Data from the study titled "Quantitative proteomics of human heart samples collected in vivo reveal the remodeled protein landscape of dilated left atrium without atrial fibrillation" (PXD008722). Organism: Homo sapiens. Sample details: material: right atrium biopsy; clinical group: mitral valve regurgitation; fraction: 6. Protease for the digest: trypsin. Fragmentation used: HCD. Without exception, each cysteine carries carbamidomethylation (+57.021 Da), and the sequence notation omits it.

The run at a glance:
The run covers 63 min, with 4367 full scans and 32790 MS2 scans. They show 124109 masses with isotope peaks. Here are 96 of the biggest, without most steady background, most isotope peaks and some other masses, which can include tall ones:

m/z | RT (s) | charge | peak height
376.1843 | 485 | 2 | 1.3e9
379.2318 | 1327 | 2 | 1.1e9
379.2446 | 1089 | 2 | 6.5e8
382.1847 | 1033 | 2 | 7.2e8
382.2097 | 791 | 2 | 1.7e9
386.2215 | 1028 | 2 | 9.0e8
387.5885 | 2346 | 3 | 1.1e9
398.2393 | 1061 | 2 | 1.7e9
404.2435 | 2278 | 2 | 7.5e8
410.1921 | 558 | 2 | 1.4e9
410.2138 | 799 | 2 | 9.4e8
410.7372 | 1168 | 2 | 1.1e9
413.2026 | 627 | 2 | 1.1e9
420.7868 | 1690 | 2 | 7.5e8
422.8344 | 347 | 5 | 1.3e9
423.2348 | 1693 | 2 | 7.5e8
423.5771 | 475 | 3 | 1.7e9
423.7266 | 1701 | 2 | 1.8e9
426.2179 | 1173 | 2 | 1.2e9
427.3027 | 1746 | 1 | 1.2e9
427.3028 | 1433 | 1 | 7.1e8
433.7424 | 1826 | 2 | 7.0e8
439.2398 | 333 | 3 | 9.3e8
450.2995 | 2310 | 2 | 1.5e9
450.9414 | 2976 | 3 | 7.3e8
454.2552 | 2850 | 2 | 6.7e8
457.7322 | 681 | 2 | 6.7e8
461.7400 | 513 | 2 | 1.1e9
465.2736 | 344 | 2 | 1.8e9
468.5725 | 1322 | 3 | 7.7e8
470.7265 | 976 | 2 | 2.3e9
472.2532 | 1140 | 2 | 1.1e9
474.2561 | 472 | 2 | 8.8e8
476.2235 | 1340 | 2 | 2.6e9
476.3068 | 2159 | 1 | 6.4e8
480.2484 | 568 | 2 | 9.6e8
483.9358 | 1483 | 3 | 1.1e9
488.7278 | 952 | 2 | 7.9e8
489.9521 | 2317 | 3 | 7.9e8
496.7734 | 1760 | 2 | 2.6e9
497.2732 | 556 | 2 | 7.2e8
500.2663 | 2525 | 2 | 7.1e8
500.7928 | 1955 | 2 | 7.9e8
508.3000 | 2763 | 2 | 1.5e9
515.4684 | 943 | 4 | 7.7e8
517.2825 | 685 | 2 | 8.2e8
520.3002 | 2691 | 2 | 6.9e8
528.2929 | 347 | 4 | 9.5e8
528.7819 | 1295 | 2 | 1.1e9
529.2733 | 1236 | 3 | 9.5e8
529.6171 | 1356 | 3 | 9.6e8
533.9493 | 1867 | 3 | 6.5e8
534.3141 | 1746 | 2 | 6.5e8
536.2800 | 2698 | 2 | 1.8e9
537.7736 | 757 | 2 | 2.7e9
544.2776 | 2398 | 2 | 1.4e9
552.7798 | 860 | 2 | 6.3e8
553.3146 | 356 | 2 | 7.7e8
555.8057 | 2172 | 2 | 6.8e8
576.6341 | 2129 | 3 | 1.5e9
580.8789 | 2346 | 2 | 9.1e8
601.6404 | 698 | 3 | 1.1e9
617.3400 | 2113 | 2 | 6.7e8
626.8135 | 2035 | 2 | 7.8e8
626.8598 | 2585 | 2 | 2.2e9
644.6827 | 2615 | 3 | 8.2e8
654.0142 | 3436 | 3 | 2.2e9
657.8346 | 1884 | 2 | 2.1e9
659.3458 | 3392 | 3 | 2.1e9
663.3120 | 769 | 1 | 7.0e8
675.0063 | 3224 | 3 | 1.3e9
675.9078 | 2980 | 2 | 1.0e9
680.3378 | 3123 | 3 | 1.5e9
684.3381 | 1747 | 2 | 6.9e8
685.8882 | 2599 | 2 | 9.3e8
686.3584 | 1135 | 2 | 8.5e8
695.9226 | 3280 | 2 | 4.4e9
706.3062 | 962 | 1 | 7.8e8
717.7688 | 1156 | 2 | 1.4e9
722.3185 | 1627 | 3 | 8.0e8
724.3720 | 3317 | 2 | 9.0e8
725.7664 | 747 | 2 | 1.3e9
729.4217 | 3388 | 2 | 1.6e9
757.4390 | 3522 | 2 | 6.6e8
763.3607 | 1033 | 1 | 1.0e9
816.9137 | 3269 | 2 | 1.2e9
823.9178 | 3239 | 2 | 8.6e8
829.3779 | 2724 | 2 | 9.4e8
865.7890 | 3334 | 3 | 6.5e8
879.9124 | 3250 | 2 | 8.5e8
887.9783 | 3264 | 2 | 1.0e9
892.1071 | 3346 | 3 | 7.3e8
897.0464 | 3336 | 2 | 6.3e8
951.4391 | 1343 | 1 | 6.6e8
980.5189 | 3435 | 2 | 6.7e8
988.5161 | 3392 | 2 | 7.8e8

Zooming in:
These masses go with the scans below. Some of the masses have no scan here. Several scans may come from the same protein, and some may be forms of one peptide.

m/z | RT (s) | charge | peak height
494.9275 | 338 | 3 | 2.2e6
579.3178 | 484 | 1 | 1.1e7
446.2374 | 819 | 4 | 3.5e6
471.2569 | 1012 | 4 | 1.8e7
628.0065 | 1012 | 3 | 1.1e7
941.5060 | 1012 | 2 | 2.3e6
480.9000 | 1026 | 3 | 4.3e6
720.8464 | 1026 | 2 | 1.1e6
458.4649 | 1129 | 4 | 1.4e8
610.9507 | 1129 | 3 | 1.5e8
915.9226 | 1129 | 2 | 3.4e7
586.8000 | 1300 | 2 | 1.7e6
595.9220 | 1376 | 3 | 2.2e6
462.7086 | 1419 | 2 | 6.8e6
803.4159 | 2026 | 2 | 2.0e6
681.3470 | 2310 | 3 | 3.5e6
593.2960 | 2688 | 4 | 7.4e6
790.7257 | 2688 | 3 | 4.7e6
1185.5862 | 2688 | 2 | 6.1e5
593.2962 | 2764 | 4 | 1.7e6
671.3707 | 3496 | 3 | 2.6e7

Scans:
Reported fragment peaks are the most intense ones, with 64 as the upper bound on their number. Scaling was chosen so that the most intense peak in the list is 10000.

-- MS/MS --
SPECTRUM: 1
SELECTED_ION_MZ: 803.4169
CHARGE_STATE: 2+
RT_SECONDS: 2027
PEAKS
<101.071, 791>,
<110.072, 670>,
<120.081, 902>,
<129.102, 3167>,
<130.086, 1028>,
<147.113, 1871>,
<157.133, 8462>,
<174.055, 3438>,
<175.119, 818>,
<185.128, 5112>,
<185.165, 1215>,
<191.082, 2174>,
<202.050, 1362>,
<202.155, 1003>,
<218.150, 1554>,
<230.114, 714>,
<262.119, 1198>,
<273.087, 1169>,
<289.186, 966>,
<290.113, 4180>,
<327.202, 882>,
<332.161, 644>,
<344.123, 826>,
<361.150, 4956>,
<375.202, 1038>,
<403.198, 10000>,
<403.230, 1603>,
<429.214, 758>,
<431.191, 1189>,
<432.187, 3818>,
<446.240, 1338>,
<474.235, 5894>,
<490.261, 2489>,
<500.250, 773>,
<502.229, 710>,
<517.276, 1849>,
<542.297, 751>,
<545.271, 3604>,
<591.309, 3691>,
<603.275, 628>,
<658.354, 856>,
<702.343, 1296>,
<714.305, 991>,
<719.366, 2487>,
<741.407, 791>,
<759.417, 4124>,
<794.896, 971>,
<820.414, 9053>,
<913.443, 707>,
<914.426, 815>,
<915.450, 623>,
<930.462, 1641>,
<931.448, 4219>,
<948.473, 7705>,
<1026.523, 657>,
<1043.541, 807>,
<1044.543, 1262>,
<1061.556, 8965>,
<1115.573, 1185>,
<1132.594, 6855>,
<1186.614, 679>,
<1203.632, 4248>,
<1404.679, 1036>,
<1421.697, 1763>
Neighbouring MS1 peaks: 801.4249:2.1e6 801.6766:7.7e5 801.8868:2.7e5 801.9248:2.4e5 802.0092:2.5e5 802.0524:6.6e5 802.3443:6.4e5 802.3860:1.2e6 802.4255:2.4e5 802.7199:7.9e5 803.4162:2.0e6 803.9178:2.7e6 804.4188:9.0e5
Fragment ions: y1 +K at 147.113; y2 +A at 218.150; y3 +A at 289.186; y4 +N at 403.230; y5 +S at 490.261; y6 +T at 591.309; y7 +Q at 719.366; y8 +T at 820.414; y9 +Q at 948.473; y10 +L at 1061.556; y11 +A at 1132.594; y12 +A at 1203.632; y13 +W[Dioxidation] at 1421.697; b2 +AI at 185.128; b3 +W[Dioxidation] at 403.198; b4 +A at 474.235; b5 +A at 545.271; b6 +L at 658.354; y1-H2O at 129.102; y1-NH3 at 130.086; y7-NH3 at 702.343; y9-H2O at 930.462; y9-NH3 at 931.448; y10-H2O at 1043.541; y11-NH3 at 1115.573; y12-NH3 at 1186.614; y13-NH3 at 1404.679; a2 at 157.133; a3 at 375.202; a4 at 446.240; a5 at 517.276; p-NH3 2+ at 794.896; int QT at 230.114; int W[Dioxidation]A-CO at 262.119; int W[Dioxidation]A at 290.113; int IW[Dioxidation] at 332.161; int W[Dioxidation]AA at 361.150; int QTSN at 431.191; immonium Q at 101.071
Best match: AIW[Dioxidation]AALQTQTSNAAK
Certainty: good
Alternatives: none close

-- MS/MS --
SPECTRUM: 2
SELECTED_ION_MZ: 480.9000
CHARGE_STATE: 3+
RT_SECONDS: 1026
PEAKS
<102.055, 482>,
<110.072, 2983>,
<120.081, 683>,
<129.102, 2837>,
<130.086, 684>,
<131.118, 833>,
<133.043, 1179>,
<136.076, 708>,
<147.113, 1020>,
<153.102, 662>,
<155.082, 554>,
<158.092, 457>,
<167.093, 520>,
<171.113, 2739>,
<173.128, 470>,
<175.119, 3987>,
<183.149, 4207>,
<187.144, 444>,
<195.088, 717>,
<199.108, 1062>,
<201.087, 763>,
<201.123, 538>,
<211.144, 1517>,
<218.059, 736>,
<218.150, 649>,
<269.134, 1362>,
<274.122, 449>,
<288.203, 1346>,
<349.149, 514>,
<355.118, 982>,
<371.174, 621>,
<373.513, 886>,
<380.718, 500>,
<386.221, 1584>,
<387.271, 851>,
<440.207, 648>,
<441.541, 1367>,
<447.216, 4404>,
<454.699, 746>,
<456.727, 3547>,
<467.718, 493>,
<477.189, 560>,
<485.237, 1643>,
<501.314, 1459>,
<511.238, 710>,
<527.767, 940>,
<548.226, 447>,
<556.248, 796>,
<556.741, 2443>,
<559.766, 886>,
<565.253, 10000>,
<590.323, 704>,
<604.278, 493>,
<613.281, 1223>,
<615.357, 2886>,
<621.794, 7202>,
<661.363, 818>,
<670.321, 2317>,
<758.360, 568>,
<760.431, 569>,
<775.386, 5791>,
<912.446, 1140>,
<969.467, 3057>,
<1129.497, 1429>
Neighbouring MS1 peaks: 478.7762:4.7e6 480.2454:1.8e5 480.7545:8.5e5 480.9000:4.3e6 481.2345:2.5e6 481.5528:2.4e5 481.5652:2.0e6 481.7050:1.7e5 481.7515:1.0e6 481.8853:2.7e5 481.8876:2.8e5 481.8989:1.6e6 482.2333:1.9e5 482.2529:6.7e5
Fragment ions: y1 +R at 175.119; y2 +I at 288.203; y3 +V at 387.271; y4 +N at 501.314; y5 +N at 615.357; y6 +C at 775.386; y7 +H at 912.446; y7 2+ at 456.727; y8 +G at 969.467; y8 2+ at 485.237; y9 +C at 1129.497; y9 2+ at 565.253; y10 2+ +L at 621.794; y11 2+ +P at 670.321; y11 3+ at 447.216; b2 +TP at 199.108; y1-NH3 at 158.092; y6-NH3 at 758.360; y9-NH3 2+ at 556.741; y10-NH3 2+ at 613.281; b5-H2O at 511.238; a2 at 171.113; int GH-CO at 167.093; int PL-CO at 183.149; int GH at 195.088; int PL at 211.144; int CG at 218.059; int LC at 274.122; int CGH at 355.118; int PLC at 371.174; immonium H at 110.072; immonium C(cam) at 133.043
Best match: TPLCGHCNNVIR
Certainty: firm
Alternatives: none close

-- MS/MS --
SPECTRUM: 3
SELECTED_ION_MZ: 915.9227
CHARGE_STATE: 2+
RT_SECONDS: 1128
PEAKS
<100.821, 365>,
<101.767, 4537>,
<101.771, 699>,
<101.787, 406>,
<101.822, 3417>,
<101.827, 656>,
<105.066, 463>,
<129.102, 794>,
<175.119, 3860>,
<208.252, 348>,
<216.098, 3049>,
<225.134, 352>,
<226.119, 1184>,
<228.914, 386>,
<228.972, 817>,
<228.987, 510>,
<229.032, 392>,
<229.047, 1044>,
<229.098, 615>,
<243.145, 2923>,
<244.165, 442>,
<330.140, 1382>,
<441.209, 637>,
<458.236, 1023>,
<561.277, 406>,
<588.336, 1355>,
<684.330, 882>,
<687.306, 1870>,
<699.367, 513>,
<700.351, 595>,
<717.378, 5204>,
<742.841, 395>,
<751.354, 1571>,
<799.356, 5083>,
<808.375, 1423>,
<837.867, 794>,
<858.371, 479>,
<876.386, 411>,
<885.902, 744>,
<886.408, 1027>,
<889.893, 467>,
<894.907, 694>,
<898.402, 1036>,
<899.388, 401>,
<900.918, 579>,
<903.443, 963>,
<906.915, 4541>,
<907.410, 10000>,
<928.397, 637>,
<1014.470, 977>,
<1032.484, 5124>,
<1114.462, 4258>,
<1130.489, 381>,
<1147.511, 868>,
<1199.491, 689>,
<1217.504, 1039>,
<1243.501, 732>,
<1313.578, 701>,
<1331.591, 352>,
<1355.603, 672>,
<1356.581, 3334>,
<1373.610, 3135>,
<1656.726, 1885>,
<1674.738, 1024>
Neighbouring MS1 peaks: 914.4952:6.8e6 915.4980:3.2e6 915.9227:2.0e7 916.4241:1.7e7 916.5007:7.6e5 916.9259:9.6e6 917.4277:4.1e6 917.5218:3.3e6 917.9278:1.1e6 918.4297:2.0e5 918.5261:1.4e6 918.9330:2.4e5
Fragment ions: y1 +R at 175.119; y4 +WAR at 588.336; y5 +E at 717.378; y7 +AD at 903.443; y8 +E at 1032.484; y9 +D at 1147.511; y11 +PE at 1373.610; y11 2+ at 687.306; y12 2+ +K at 751.354; y13 2+ +N at 808.375; b2 +SQ at 216.098; b3 +N at 330.140; b4 +K at 458.236; b6 +PE at 684.330; b7 +D at 799.356; b8 +E at 928.397; b10 +AD at 1114.462; b11 +E at 1243.501; b14 +WAR at 1656.726; y5-H2O at 699.367; y5-NH3 at 700.351; y7-NH3 at 886.408; y8-H2O at 1014.470; y9-NH3 at 1130.489; y11-H2O at 1355.603; y11-NH3 at 1356.581; y12-NH3 2+ at 742.841; b4-NH3 at 441.209; p-H2O 2+ at 906.915; p-NH3 2+ at 907.410; int NK at 243.145
Best match: SQNKPEDEADEWARR
Certainty: firm
Alternatives: none close

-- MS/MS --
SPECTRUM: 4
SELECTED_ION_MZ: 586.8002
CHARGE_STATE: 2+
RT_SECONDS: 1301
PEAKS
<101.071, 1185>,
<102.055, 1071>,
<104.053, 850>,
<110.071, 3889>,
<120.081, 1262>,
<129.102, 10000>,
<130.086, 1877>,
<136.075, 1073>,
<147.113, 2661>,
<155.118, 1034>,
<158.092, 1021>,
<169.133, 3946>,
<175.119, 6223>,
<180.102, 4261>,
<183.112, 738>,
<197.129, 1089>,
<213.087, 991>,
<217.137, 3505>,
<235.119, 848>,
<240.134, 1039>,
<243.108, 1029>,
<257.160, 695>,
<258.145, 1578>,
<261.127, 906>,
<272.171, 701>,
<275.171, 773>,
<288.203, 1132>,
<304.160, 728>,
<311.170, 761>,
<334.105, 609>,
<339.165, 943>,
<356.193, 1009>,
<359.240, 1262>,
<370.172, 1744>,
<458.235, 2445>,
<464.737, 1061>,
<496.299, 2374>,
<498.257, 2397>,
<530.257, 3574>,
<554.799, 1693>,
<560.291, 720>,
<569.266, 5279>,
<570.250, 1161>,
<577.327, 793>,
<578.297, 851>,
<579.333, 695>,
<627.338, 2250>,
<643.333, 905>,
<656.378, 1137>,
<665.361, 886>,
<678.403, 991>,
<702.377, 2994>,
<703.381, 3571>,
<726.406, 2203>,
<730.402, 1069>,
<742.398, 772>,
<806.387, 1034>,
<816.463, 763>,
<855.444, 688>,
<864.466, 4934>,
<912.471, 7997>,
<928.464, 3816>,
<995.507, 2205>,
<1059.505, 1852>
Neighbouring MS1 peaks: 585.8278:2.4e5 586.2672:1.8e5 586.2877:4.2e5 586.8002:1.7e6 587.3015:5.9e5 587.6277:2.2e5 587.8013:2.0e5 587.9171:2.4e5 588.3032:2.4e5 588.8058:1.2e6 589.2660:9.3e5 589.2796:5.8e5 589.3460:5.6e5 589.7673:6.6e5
Fragment ions: y1 +R at 175.119; y2 +L at 288.203; y3 +A at 359.240; y4 +H at 496.299; y5 +M at 627.338; y6 +V at 726.406; y7 +E at 855.444; y8 +G at 912.471; y9 +M[Oxidation] at 1059.505; y9 2+ at 530.257; b2 +IM[Oxidation] at 261.127; y1-NH3 at 158.092; y9-CH4SO at 995.507; y9-CH4SO 2+ at 498.257; b2-CH4SO at 197.129; p-CH4SO 2+ at 554.799; int M[Oxidation]GE at 334.105; immonium E at 102.055; immonium M at 104.053; immonium H at 110.071
Best match: IM[Oxidation]GEVMHALR
Certainty: firm
Alternatives: none close

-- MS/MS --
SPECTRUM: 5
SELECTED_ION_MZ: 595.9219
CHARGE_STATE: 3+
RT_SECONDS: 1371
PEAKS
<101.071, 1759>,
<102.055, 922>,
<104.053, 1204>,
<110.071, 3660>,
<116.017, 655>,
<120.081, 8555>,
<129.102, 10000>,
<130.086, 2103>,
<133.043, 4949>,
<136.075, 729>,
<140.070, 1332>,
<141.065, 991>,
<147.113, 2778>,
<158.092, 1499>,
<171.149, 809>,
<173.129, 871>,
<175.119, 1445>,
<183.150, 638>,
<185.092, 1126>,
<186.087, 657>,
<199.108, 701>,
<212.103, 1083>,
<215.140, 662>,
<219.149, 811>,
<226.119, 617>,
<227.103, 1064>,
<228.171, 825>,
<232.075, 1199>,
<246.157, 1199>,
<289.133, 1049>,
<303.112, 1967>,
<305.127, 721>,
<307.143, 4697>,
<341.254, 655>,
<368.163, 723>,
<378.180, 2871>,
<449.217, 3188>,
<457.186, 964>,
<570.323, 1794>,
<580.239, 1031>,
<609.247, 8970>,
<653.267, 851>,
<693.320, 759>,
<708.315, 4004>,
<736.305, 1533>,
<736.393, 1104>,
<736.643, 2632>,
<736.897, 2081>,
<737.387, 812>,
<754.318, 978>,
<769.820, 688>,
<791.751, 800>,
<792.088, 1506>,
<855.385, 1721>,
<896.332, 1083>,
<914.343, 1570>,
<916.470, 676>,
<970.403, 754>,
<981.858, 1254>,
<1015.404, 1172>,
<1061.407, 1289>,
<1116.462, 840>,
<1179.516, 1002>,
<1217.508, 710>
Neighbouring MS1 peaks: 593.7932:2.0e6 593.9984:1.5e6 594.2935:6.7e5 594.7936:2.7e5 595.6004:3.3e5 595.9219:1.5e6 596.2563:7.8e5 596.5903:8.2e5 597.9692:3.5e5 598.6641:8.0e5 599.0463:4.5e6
Fragment ions: y1 +K at 147.113; y2 +C at 307.143; y3 +A at 378.180; y4 +A at 449.217; y5 +C at 609.247; y5 2+ at 305.127; y6 +V at 708.315; y7 +F at 855.385; y9 +TC at 1116.462; y10 +T at 1217.508; y1-H2O at 129.102; y1-NH3 at 130.086; y2-H2O at 289.133; y12-H2O 2+ at 769.820; b2-H2O at 212.103; b5-NH3 at 653.267; b6-NH3 at 754.318; b7-NH3 at 914.343; b7-H2O 2+ at 457.186; b8-NH3 at 1061.407; a1 at 101.071; int CA at 232.075; int CAA at 303.112; immonium H at 110.071; immonium F at 120.081; immonium C(cam) at 133.043
Best match: QTW[Oxidation]HTTCFVCAACK
Certainty: fair
Alternatives: none close

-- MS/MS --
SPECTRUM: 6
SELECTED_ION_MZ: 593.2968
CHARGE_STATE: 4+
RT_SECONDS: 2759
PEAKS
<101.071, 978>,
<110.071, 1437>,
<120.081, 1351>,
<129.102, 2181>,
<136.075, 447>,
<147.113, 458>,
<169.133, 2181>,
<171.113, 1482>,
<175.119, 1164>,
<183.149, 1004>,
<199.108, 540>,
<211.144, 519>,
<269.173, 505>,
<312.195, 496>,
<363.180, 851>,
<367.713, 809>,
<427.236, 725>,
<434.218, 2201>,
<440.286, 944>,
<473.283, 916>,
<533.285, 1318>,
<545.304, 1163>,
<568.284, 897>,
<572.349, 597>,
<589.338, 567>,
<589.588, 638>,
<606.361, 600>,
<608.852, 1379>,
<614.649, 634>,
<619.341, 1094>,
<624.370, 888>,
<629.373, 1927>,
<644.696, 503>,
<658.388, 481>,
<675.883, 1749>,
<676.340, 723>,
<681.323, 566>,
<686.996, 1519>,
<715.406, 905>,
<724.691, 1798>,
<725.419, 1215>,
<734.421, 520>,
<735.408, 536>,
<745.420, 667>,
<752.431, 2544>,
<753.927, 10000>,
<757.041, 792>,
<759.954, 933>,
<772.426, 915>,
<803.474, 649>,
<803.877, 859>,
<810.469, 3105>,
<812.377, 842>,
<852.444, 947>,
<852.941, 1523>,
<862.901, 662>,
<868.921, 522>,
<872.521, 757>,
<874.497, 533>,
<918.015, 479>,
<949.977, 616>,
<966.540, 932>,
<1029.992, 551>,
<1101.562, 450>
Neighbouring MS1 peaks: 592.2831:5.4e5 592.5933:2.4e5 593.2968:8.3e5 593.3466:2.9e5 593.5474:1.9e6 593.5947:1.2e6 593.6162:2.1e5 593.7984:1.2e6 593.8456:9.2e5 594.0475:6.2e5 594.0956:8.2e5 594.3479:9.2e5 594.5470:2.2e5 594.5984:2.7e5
Relative to scan 2, the neutral mass is about 929.48 Da heavier. Shared peaks include that scan's b2 and y1. Moved by the same mass, divided by the ion's charge: that scan's y8 2+ to 949.977 (y17 2+ here), y9 2+ to 1029.992 (y18 2+ here), y11 3+ to 757.041 (y20 3+ here).
Fragment ions: y1 +R at 175.119; y3 +MG at 363.180; y4 +A at 434.218; y5 +V at 533.285; y11 2+ at 608.852; y12 2+ +V at 658.388; y13 2+ +N at 715.406; y15 2+ +CN[Deamidated] at 852.941; y16 3+ +H at 614.649; y17 2+ +G at 949.977; y18 2+ +C at 1029.992; y18 3+ at 686.996; y19 3+ +L at 724.691; y20 3+ +P at 757.041; b2 +TP at 199.108; b3 +L at 312.195; b15 2+ at 862.901; a2 at 171.113; immonium H at 110.071; immonium F at 120.081
Best match: TPLCGHCN[Deamidated]NVIRGPFLVAMGR
Certainty: fair
Alternatives: TPLCGHCNN[Deamidated]VIRGPFLVAMGR, speculative
The fragments leave the site open.

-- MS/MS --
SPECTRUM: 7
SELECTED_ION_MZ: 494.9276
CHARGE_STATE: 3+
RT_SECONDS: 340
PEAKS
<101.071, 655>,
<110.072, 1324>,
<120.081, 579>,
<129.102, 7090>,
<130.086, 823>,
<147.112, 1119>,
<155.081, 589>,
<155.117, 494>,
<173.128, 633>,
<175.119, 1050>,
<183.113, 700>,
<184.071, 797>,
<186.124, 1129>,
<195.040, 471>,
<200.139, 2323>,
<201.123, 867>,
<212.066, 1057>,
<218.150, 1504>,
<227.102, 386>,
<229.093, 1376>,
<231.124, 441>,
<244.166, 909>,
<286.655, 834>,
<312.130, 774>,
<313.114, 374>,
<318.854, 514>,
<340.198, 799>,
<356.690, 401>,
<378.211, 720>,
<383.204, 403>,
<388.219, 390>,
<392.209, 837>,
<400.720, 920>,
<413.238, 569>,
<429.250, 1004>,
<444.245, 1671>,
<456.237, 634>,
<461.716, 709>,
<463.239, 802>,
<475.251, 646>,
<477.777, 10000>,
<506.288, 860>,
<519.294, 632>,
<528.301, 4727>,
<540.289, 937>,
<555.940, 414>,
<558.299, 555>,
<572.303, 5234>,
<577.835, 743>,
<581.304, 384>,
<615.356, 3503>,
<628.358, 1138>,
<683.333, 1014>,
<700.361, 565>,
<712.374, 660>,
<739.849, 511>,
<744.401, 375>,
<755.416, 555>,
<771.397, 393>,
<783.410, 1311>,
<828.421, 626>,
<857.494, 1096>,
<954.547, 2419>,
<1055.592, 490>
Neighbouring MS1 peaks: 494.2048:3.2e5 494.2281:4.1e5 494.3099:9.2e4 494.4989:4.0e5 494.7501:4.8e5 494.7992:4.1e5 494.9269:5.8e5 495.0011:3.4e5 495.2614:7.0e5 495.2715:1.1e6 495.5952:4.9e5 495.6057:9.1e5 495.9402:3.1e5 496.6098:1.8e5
Fragment ions: y1 +K at 147.112; y2 +P at 244.166; y4 +SG at 388.219; y5 +S at 475.251; y6 +P at 572.303; y6 2+ at 286.655; y7 +Q at 700.361; y8 +A at 771.397; y9 +G at 828.421; y10 2+ +P at 463.239; b5 at 558.299; b7 +PG at 712.374; b7 2+ at 356.690; b8 +A at 783.410; b8 2+ at 392.209; b9 2+ +Q at 456.237; y1-H2O at 129.102; y1-NH3 at 130.086; y7-NH3 at 683.333; b3-NH3 at 383.204; b5-H2O at 540.289; a8 at 755.416; immonium Q at 101.071
Best match: KRDGTPGAQPSSGPK
Certainty: firm
Alternatives: none close

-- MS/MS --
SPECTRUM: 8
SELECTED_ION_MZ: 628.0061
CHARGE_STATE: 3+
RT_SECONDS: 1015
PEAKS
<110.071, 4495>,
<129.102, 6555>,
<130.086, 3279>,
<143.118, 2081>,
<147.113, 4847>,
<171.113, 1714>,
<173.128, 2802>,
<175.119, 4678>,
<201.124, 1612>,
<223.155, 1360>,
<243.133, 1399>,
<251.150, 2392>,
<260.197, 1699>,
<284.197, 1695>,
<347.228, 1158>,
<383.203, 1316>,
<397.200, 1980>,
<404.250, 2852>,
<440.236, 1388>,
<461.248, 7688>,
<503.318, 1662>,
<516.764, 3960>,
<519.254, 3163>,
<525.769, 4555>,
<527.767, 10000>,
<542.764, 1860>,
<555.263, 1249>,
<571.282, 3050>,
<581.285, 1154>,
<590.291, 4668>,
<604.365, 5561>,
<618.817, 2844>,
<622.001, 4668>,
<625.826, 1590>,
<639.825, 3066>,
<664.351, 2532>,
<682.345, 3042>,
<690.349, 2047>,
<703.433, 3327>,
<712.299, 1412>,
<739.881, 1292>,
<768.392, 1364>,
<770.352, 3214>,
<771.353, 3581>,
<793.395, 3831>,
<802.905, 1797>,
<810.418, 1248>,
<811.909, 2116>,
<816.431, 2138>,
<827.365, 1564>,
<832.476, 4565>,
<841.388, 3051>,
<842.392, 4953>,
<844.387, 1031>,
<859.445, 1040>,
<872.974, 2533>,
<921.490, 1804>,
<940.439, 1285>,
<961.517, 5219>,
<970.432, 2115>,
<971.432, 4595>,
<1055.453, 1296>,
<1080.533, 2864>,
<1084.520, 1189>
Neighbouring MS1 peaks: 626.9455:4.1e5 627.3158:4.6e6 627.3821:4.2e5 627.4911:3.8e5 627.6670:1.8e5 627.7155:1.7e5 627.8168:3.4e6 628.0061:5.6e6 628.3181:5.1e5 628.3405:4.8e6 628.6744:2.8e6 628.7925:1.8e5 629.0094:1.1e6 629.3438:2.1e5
Fragment ions: y1 +K at 147.113; y2 +L at 260.197; y3 +S at 347.228; y4 +G at 404.250; y5 +V at 503.318; y6 +T at 604.365; y7 +V at 703.433; y8 +E at 832.476; y9 +E at 961.517; y14 2+ at 816.431; y15 2+ +L at 872.974; b2 +HL at 251.150; b5 +RQE at 664.351; b6 +E at 793.395; b6 2+ at 397.200; b7 +K at 921.490; b7 2+ at 461.248; b8 2+ +E at 525.769; b9 2+ +E at 590.291; b10 2+ +V at 639.825; b11 2+ +T at 690.349; b12 2+ +V at 739.881; b13 2+ +G at 768.392; b14 2+ +S at 811.909; y1-H2O at 129.102; y1-NH3 at 130.086; b8-H2O 2+ at 516.764; b9-H2O 2+ at 581.285; b14-H2O 2+ at 802.905; b15-H2O 2+ at 859.445; a2 at 223.155; p-H2O 3+ at 622.001; int VT-CO at 173.128; int VT at 201.124; immonium H at 110.071
Best match: HLRQEEKEEVTVGSLK
Certainty: firm
Alternatives: none close

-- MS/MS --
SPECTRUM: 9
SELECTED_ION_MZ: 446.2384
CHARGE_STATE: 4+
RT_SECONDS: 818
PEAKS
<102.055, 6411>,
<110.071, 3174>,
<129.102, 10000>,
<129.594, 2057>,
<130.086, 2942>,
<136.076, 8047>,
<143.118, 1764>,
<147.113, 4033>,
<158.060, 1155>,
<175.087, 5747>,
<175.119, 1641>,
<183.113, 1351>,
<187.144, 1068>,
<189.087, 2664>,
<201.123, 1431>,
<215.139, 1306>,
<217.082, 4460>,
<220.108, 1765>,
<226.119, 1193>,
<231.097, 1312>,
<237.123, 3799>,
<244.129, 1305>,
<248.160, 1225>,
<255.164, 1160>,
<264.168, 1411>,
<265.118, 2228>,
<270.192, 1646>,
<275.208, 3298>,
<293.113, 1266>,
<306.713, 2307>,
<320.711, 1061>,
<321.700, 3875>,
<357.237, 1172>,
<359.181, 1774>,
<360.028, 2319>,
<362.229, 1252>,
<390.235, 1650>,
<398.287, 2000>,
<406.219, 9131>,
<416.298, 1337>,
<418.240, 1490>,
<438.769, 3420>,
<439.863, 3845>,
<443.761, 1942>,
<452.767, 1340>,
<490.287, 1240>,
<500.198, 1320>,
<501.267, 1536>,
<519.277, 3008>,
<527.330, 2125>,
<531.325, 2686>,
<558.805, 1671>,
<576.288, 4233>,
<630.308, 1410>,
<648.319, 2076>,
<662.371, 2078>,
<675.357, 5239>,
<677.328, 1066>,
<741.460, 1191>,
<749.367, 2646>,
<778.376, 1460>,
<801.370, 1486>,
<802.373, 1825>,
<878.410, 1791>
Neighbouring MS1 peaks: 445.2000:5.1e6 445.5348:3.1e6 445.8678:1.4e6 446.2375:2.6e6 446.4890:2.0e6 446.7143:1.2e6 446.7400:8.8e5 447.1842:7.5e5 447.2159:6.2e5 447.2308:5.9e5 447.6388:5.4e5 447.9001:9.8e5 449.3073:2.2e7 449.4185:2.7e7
Fragment ions: none
Best match: unidentified

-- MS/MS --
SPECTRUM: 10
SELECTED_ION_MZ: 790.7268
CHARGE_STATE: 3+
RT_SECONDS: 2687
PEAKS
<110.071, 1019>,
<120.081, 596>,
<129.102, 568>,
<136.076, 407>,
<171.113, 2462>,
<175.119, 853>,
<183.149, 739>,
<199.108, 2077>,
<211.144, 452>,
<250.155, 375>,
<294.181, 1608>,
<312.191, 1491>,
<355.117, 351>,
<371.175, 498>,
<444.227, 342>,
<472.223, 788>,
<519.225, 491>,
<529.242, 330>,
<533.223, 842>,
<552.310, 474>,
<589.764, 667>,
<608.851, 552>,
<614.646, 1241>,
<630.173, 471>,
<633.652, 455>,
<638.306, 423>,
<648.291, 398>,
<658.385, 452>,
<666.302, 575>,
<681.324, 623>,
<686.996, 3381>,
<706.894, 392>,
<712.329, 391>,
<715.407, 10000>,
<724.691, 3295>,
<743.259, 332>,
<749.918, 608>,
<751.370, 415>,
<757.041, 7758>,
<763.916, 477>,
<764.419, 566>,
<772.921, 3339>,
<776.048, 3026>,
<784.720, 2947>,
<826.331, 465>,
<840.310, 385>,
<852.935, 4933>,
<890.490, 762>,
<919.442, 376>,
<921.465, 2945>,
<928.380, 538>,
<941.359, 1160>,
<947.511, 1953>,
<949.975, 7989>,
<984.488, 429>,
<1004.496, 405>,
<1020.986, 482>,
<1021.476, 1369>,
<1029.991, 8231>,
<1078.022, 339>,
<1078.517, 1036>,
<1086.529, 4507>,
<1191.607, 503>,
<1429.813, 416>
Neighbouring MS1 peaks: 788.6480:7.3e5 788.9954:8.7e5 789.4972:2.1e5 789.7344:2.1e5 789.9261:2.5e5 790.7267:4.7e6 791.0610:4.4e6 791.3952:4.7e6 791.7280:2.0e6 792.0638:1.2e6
Compared with scan 2, this peptide measures about 929.48 Da heavier. The peaks in common include that scan's b2 and y1. Shifted by that mass, divided by the ion's charge: scan 2's y7 2+ to 921.465 (y16 2+ here), y8 2+ to 949.975 (y17 2+ here), y9 2+ to 1029.991 (y18 2+ here), y10 2+ to 1086.529 (y19 2+ here), y11 3+ to 757.041 (y20 3+ here).
Fragment ions: y1 +R at 175.119; y8 at 890.490; y9 +G at 947.511; y10 2+ +R at 552.310; y11 2+ +I at 608.851; y12 2+ +V at 658.385; y13 +N at 1429.813; y13 2+ at 715.407; y14 2+ +N[Deamidated] at 772.921; y15 2+ +C at 852.935; y16 2+ +H at 921.465; y17 2+ +G at 949.975; y18 2+ +C at 1029.991; y18 3+ at 686.996; y19 2+ +L at 1086.529; y19 3+ at 724.691; y20 3+ +P at 757.041; b2 +TP at 199.108; b3 +L at 312.191; b4 +C at 472.223; b5 +G at 529.242; b6 +H at 666.302; b7 +C at 826.331; b8 +N[Deamidated] at 941.359; b12 2+ at 712.329; b16 2+ at 919.442; b18 2+ +VA at 1004.496; y13-NH3 2+ at 706.894; y18-NH3 2+ at 1021.476; y19-NH3 2+ at 1078.022; b3-H2O at 294.181; b6-H2O at 648.291; a2 at 171.113; a4 at 444.227; a6 at 638.306; p-H2O 3+ at 784.720; int PL-CO at 183.149; int PL at 211.144; int CGH at 355.117; int PLC at 371.175; immonium H at 110.071; immonium F at 120.081
Best match: TPLCGHCN[Deamidated]NVIRGPFLVAMGR
Certainty: firm
Alternatives: none close

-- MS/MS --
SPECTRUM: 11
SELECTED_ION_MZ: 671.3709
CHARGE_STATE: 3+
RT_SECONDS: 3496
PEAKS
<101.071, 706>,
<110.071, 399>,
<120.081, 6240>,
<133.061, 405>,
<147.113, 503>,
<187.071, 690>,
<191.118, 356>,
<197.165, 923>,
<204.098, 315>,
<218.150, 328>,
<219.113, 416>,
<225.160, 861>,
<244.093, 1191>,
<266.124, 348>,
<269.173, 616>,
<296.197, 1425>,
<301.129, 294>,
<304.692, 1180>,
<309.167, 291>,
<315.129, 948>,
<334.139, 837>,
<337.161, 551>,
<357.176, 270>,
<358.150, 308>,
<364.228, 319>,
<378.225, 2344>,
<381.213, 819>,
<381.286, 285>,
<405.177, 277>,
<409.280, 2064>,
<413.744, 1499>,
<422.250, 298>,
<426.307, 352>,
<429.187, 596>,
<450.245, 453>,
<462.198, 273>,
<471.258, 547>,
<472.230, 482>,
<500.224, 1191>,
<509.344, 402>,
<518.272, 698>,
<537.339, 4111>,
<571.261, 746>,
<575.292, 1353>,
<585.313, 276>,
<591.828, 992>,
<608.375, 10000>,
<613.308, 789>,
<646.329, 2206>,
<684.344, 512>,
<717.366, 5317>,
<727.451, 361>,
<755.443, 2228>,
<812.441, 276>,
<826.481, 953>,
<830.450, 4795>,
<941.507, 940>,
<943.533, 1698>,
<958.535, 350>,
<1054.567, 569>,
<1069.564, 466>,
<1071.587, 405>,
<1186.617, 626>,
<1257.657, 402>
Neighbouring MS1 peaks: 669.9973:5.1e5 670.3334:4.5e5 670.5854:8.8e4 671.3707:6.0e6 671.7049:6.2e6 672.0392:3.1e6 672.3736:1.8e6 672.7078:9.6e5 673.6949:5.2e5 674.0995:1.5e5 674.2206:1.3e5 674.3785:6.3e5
Fragment ions: none
Best match: no confident match

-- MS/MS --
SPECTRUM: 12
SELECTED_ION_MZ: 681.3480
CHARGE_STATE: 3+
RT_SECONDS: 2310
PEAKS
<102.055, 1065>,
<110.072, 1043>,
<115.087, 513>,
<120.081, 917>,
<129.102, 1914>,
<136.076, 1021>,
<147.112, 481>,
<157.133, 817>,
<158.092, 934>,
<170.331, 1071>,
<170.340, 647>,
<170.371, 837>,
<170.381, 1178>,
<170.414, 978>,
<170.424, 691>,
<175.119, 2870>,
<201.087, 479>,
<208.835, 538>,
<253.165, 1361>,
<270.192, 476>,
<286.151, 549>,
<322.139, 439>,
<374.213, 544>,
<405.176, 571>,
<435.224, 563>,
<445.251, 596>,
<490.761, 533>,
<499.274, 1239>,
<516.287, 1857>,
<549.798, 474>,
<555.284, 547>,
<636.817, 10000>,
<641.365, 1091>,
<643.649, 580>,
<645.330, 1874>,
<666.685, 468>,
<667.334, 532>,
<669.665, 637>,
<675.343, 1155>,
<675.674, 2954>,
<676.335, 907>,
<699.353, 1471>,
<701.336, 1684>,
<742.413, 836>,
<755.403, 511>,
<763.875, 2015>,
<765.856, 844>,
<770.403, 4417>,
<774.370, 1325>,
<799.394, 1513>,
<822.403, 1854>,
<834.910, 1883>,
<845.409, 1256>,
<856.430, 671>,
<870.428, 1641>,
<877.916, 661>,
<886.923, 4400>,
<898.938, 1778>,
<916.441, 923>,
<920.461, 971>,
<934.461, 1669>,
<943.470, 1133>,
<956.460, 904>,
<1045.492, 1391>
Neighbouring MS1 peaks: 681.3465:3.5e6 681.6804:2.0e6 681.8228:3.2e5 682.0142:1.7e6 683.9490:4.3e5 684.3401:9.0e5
Fragment ions: y1 +R at 175.119; y4 +AGA at 374.213; y5 +A at 445.251; y6 +A at 516.287; y7 +E at 645.330; y8 +E at 774.370; y9 +A at 845.409; y10 +A at 916.441; y11 +E at 1045.492; y13 2+ +AR at 636.817; y14 2+ +E at 701.336; y15 2+ +E at 765.856; y16 2+ +L at 822.403; y17 2+ +E at 886.923; y18 3+ +R at 643.649; b2 +LR at 270.192; b5 +ELE at 641.365; b6 +E at 770.403; b8 2+ +AR at 499.274; b12 2+ at 699.353; b13 2+ +E at 763.875; b14 2+ +A at 799.394; b15 2+ +A at 834.910; b16 2+ +A at 870.428; b17 2+ +G at 898.938; b18 2+ +A at 934.461; y1-NH3 at 158.092; y3-NH3 at 286.151; y17-H2O 2+ at 877.916; y18-NH3 2+ at 956.460; b2-NH3 at 253.165; b8-NH3 2+ at 490.761; b9-NH3 2+ at 555.284; a6 at 742.413; p-H2O 3+ at 675.343; p-NH3 3+ at 675.674; int EA at 201.087; immonium E at 102.055
Best match: LRELEEAREAAEEAAAGAR
Certainty: firm
Alternatives: none close

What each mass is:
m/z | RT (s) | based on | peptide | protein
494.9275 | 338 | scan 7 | KRDGTPGAQPSSGPK | KANK3
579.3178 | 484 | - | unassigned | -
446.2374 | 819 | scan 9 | unassigned | -
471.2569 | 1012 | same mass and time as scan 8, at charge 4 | HLRQEEKEEVTVGSLK | STING1
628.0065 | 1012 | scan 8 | HLRQEEKEEVTVGSLK | STING1
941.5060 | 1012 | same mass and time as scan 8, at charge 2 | HLRQEEKEEVTVGSLK | STING1
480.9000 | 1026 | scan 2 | TPLCGHCNNVIR | LDB3
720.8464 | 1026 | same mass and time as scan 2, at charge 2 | TPLCGHCNNVIR | LDB3
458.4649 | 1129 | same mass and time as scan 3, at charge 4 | SQNKPEDEADEWARR | LDB3
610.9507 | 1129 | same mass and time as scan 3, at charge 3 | SQNKPEDEADEWARR | LDB3
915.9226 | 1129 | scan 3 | SQNKPEDEADEWARR | LDB3
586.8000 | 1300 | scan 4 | IM[Oxidation]GEVMHALR | LDB3
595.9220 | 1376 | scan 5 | QTW[Oxidation]HTTCFVCAACK (uncertain) | LDB3, if the peptide is right
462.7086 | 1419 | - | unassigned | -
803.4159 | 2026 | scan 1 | AIW[Dioxidation]AALQTQTSNAAK | UGGT1
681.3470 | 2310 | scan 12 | LRELEEAREAAEEAAAGAR | KANK3
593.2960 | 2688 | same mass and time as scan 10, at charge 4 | TPLCGHCN[Deamidated]NVIRGPFLVAMGR | LDB3
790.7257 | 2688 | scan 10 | TPLCGHCN[Deamidated]NVIRGPFLVAMGR | LDB3
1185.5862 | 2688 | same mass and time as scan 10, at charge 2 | TPLCGHCN[Deamidated]NVIRGPFLVAMGR | LDB3
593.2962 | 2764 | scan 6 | TPLCGHCN[Deamidated]NVIRGPFLVAMGR (uncertain) | LDB3, if the peptide is right
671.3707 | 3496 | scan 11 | unassigned | -

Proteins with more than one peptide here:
- Scans 2, 3, 4 and 10: 4 peptides of LIM domain-binding protein 3 (LDB3, O75112). These scans cover residues 252-266, 548-568 and 617-626 of its 727 residues. Scans 5 and 6 may belong here too.
- Scans 7 and 12: 2 peptides of KN motif and ankyrin repeat domain-containing protein 3 (KANK3, Q6NY19). These scans cover residues 376-394 and 451-465 of its 821 residues.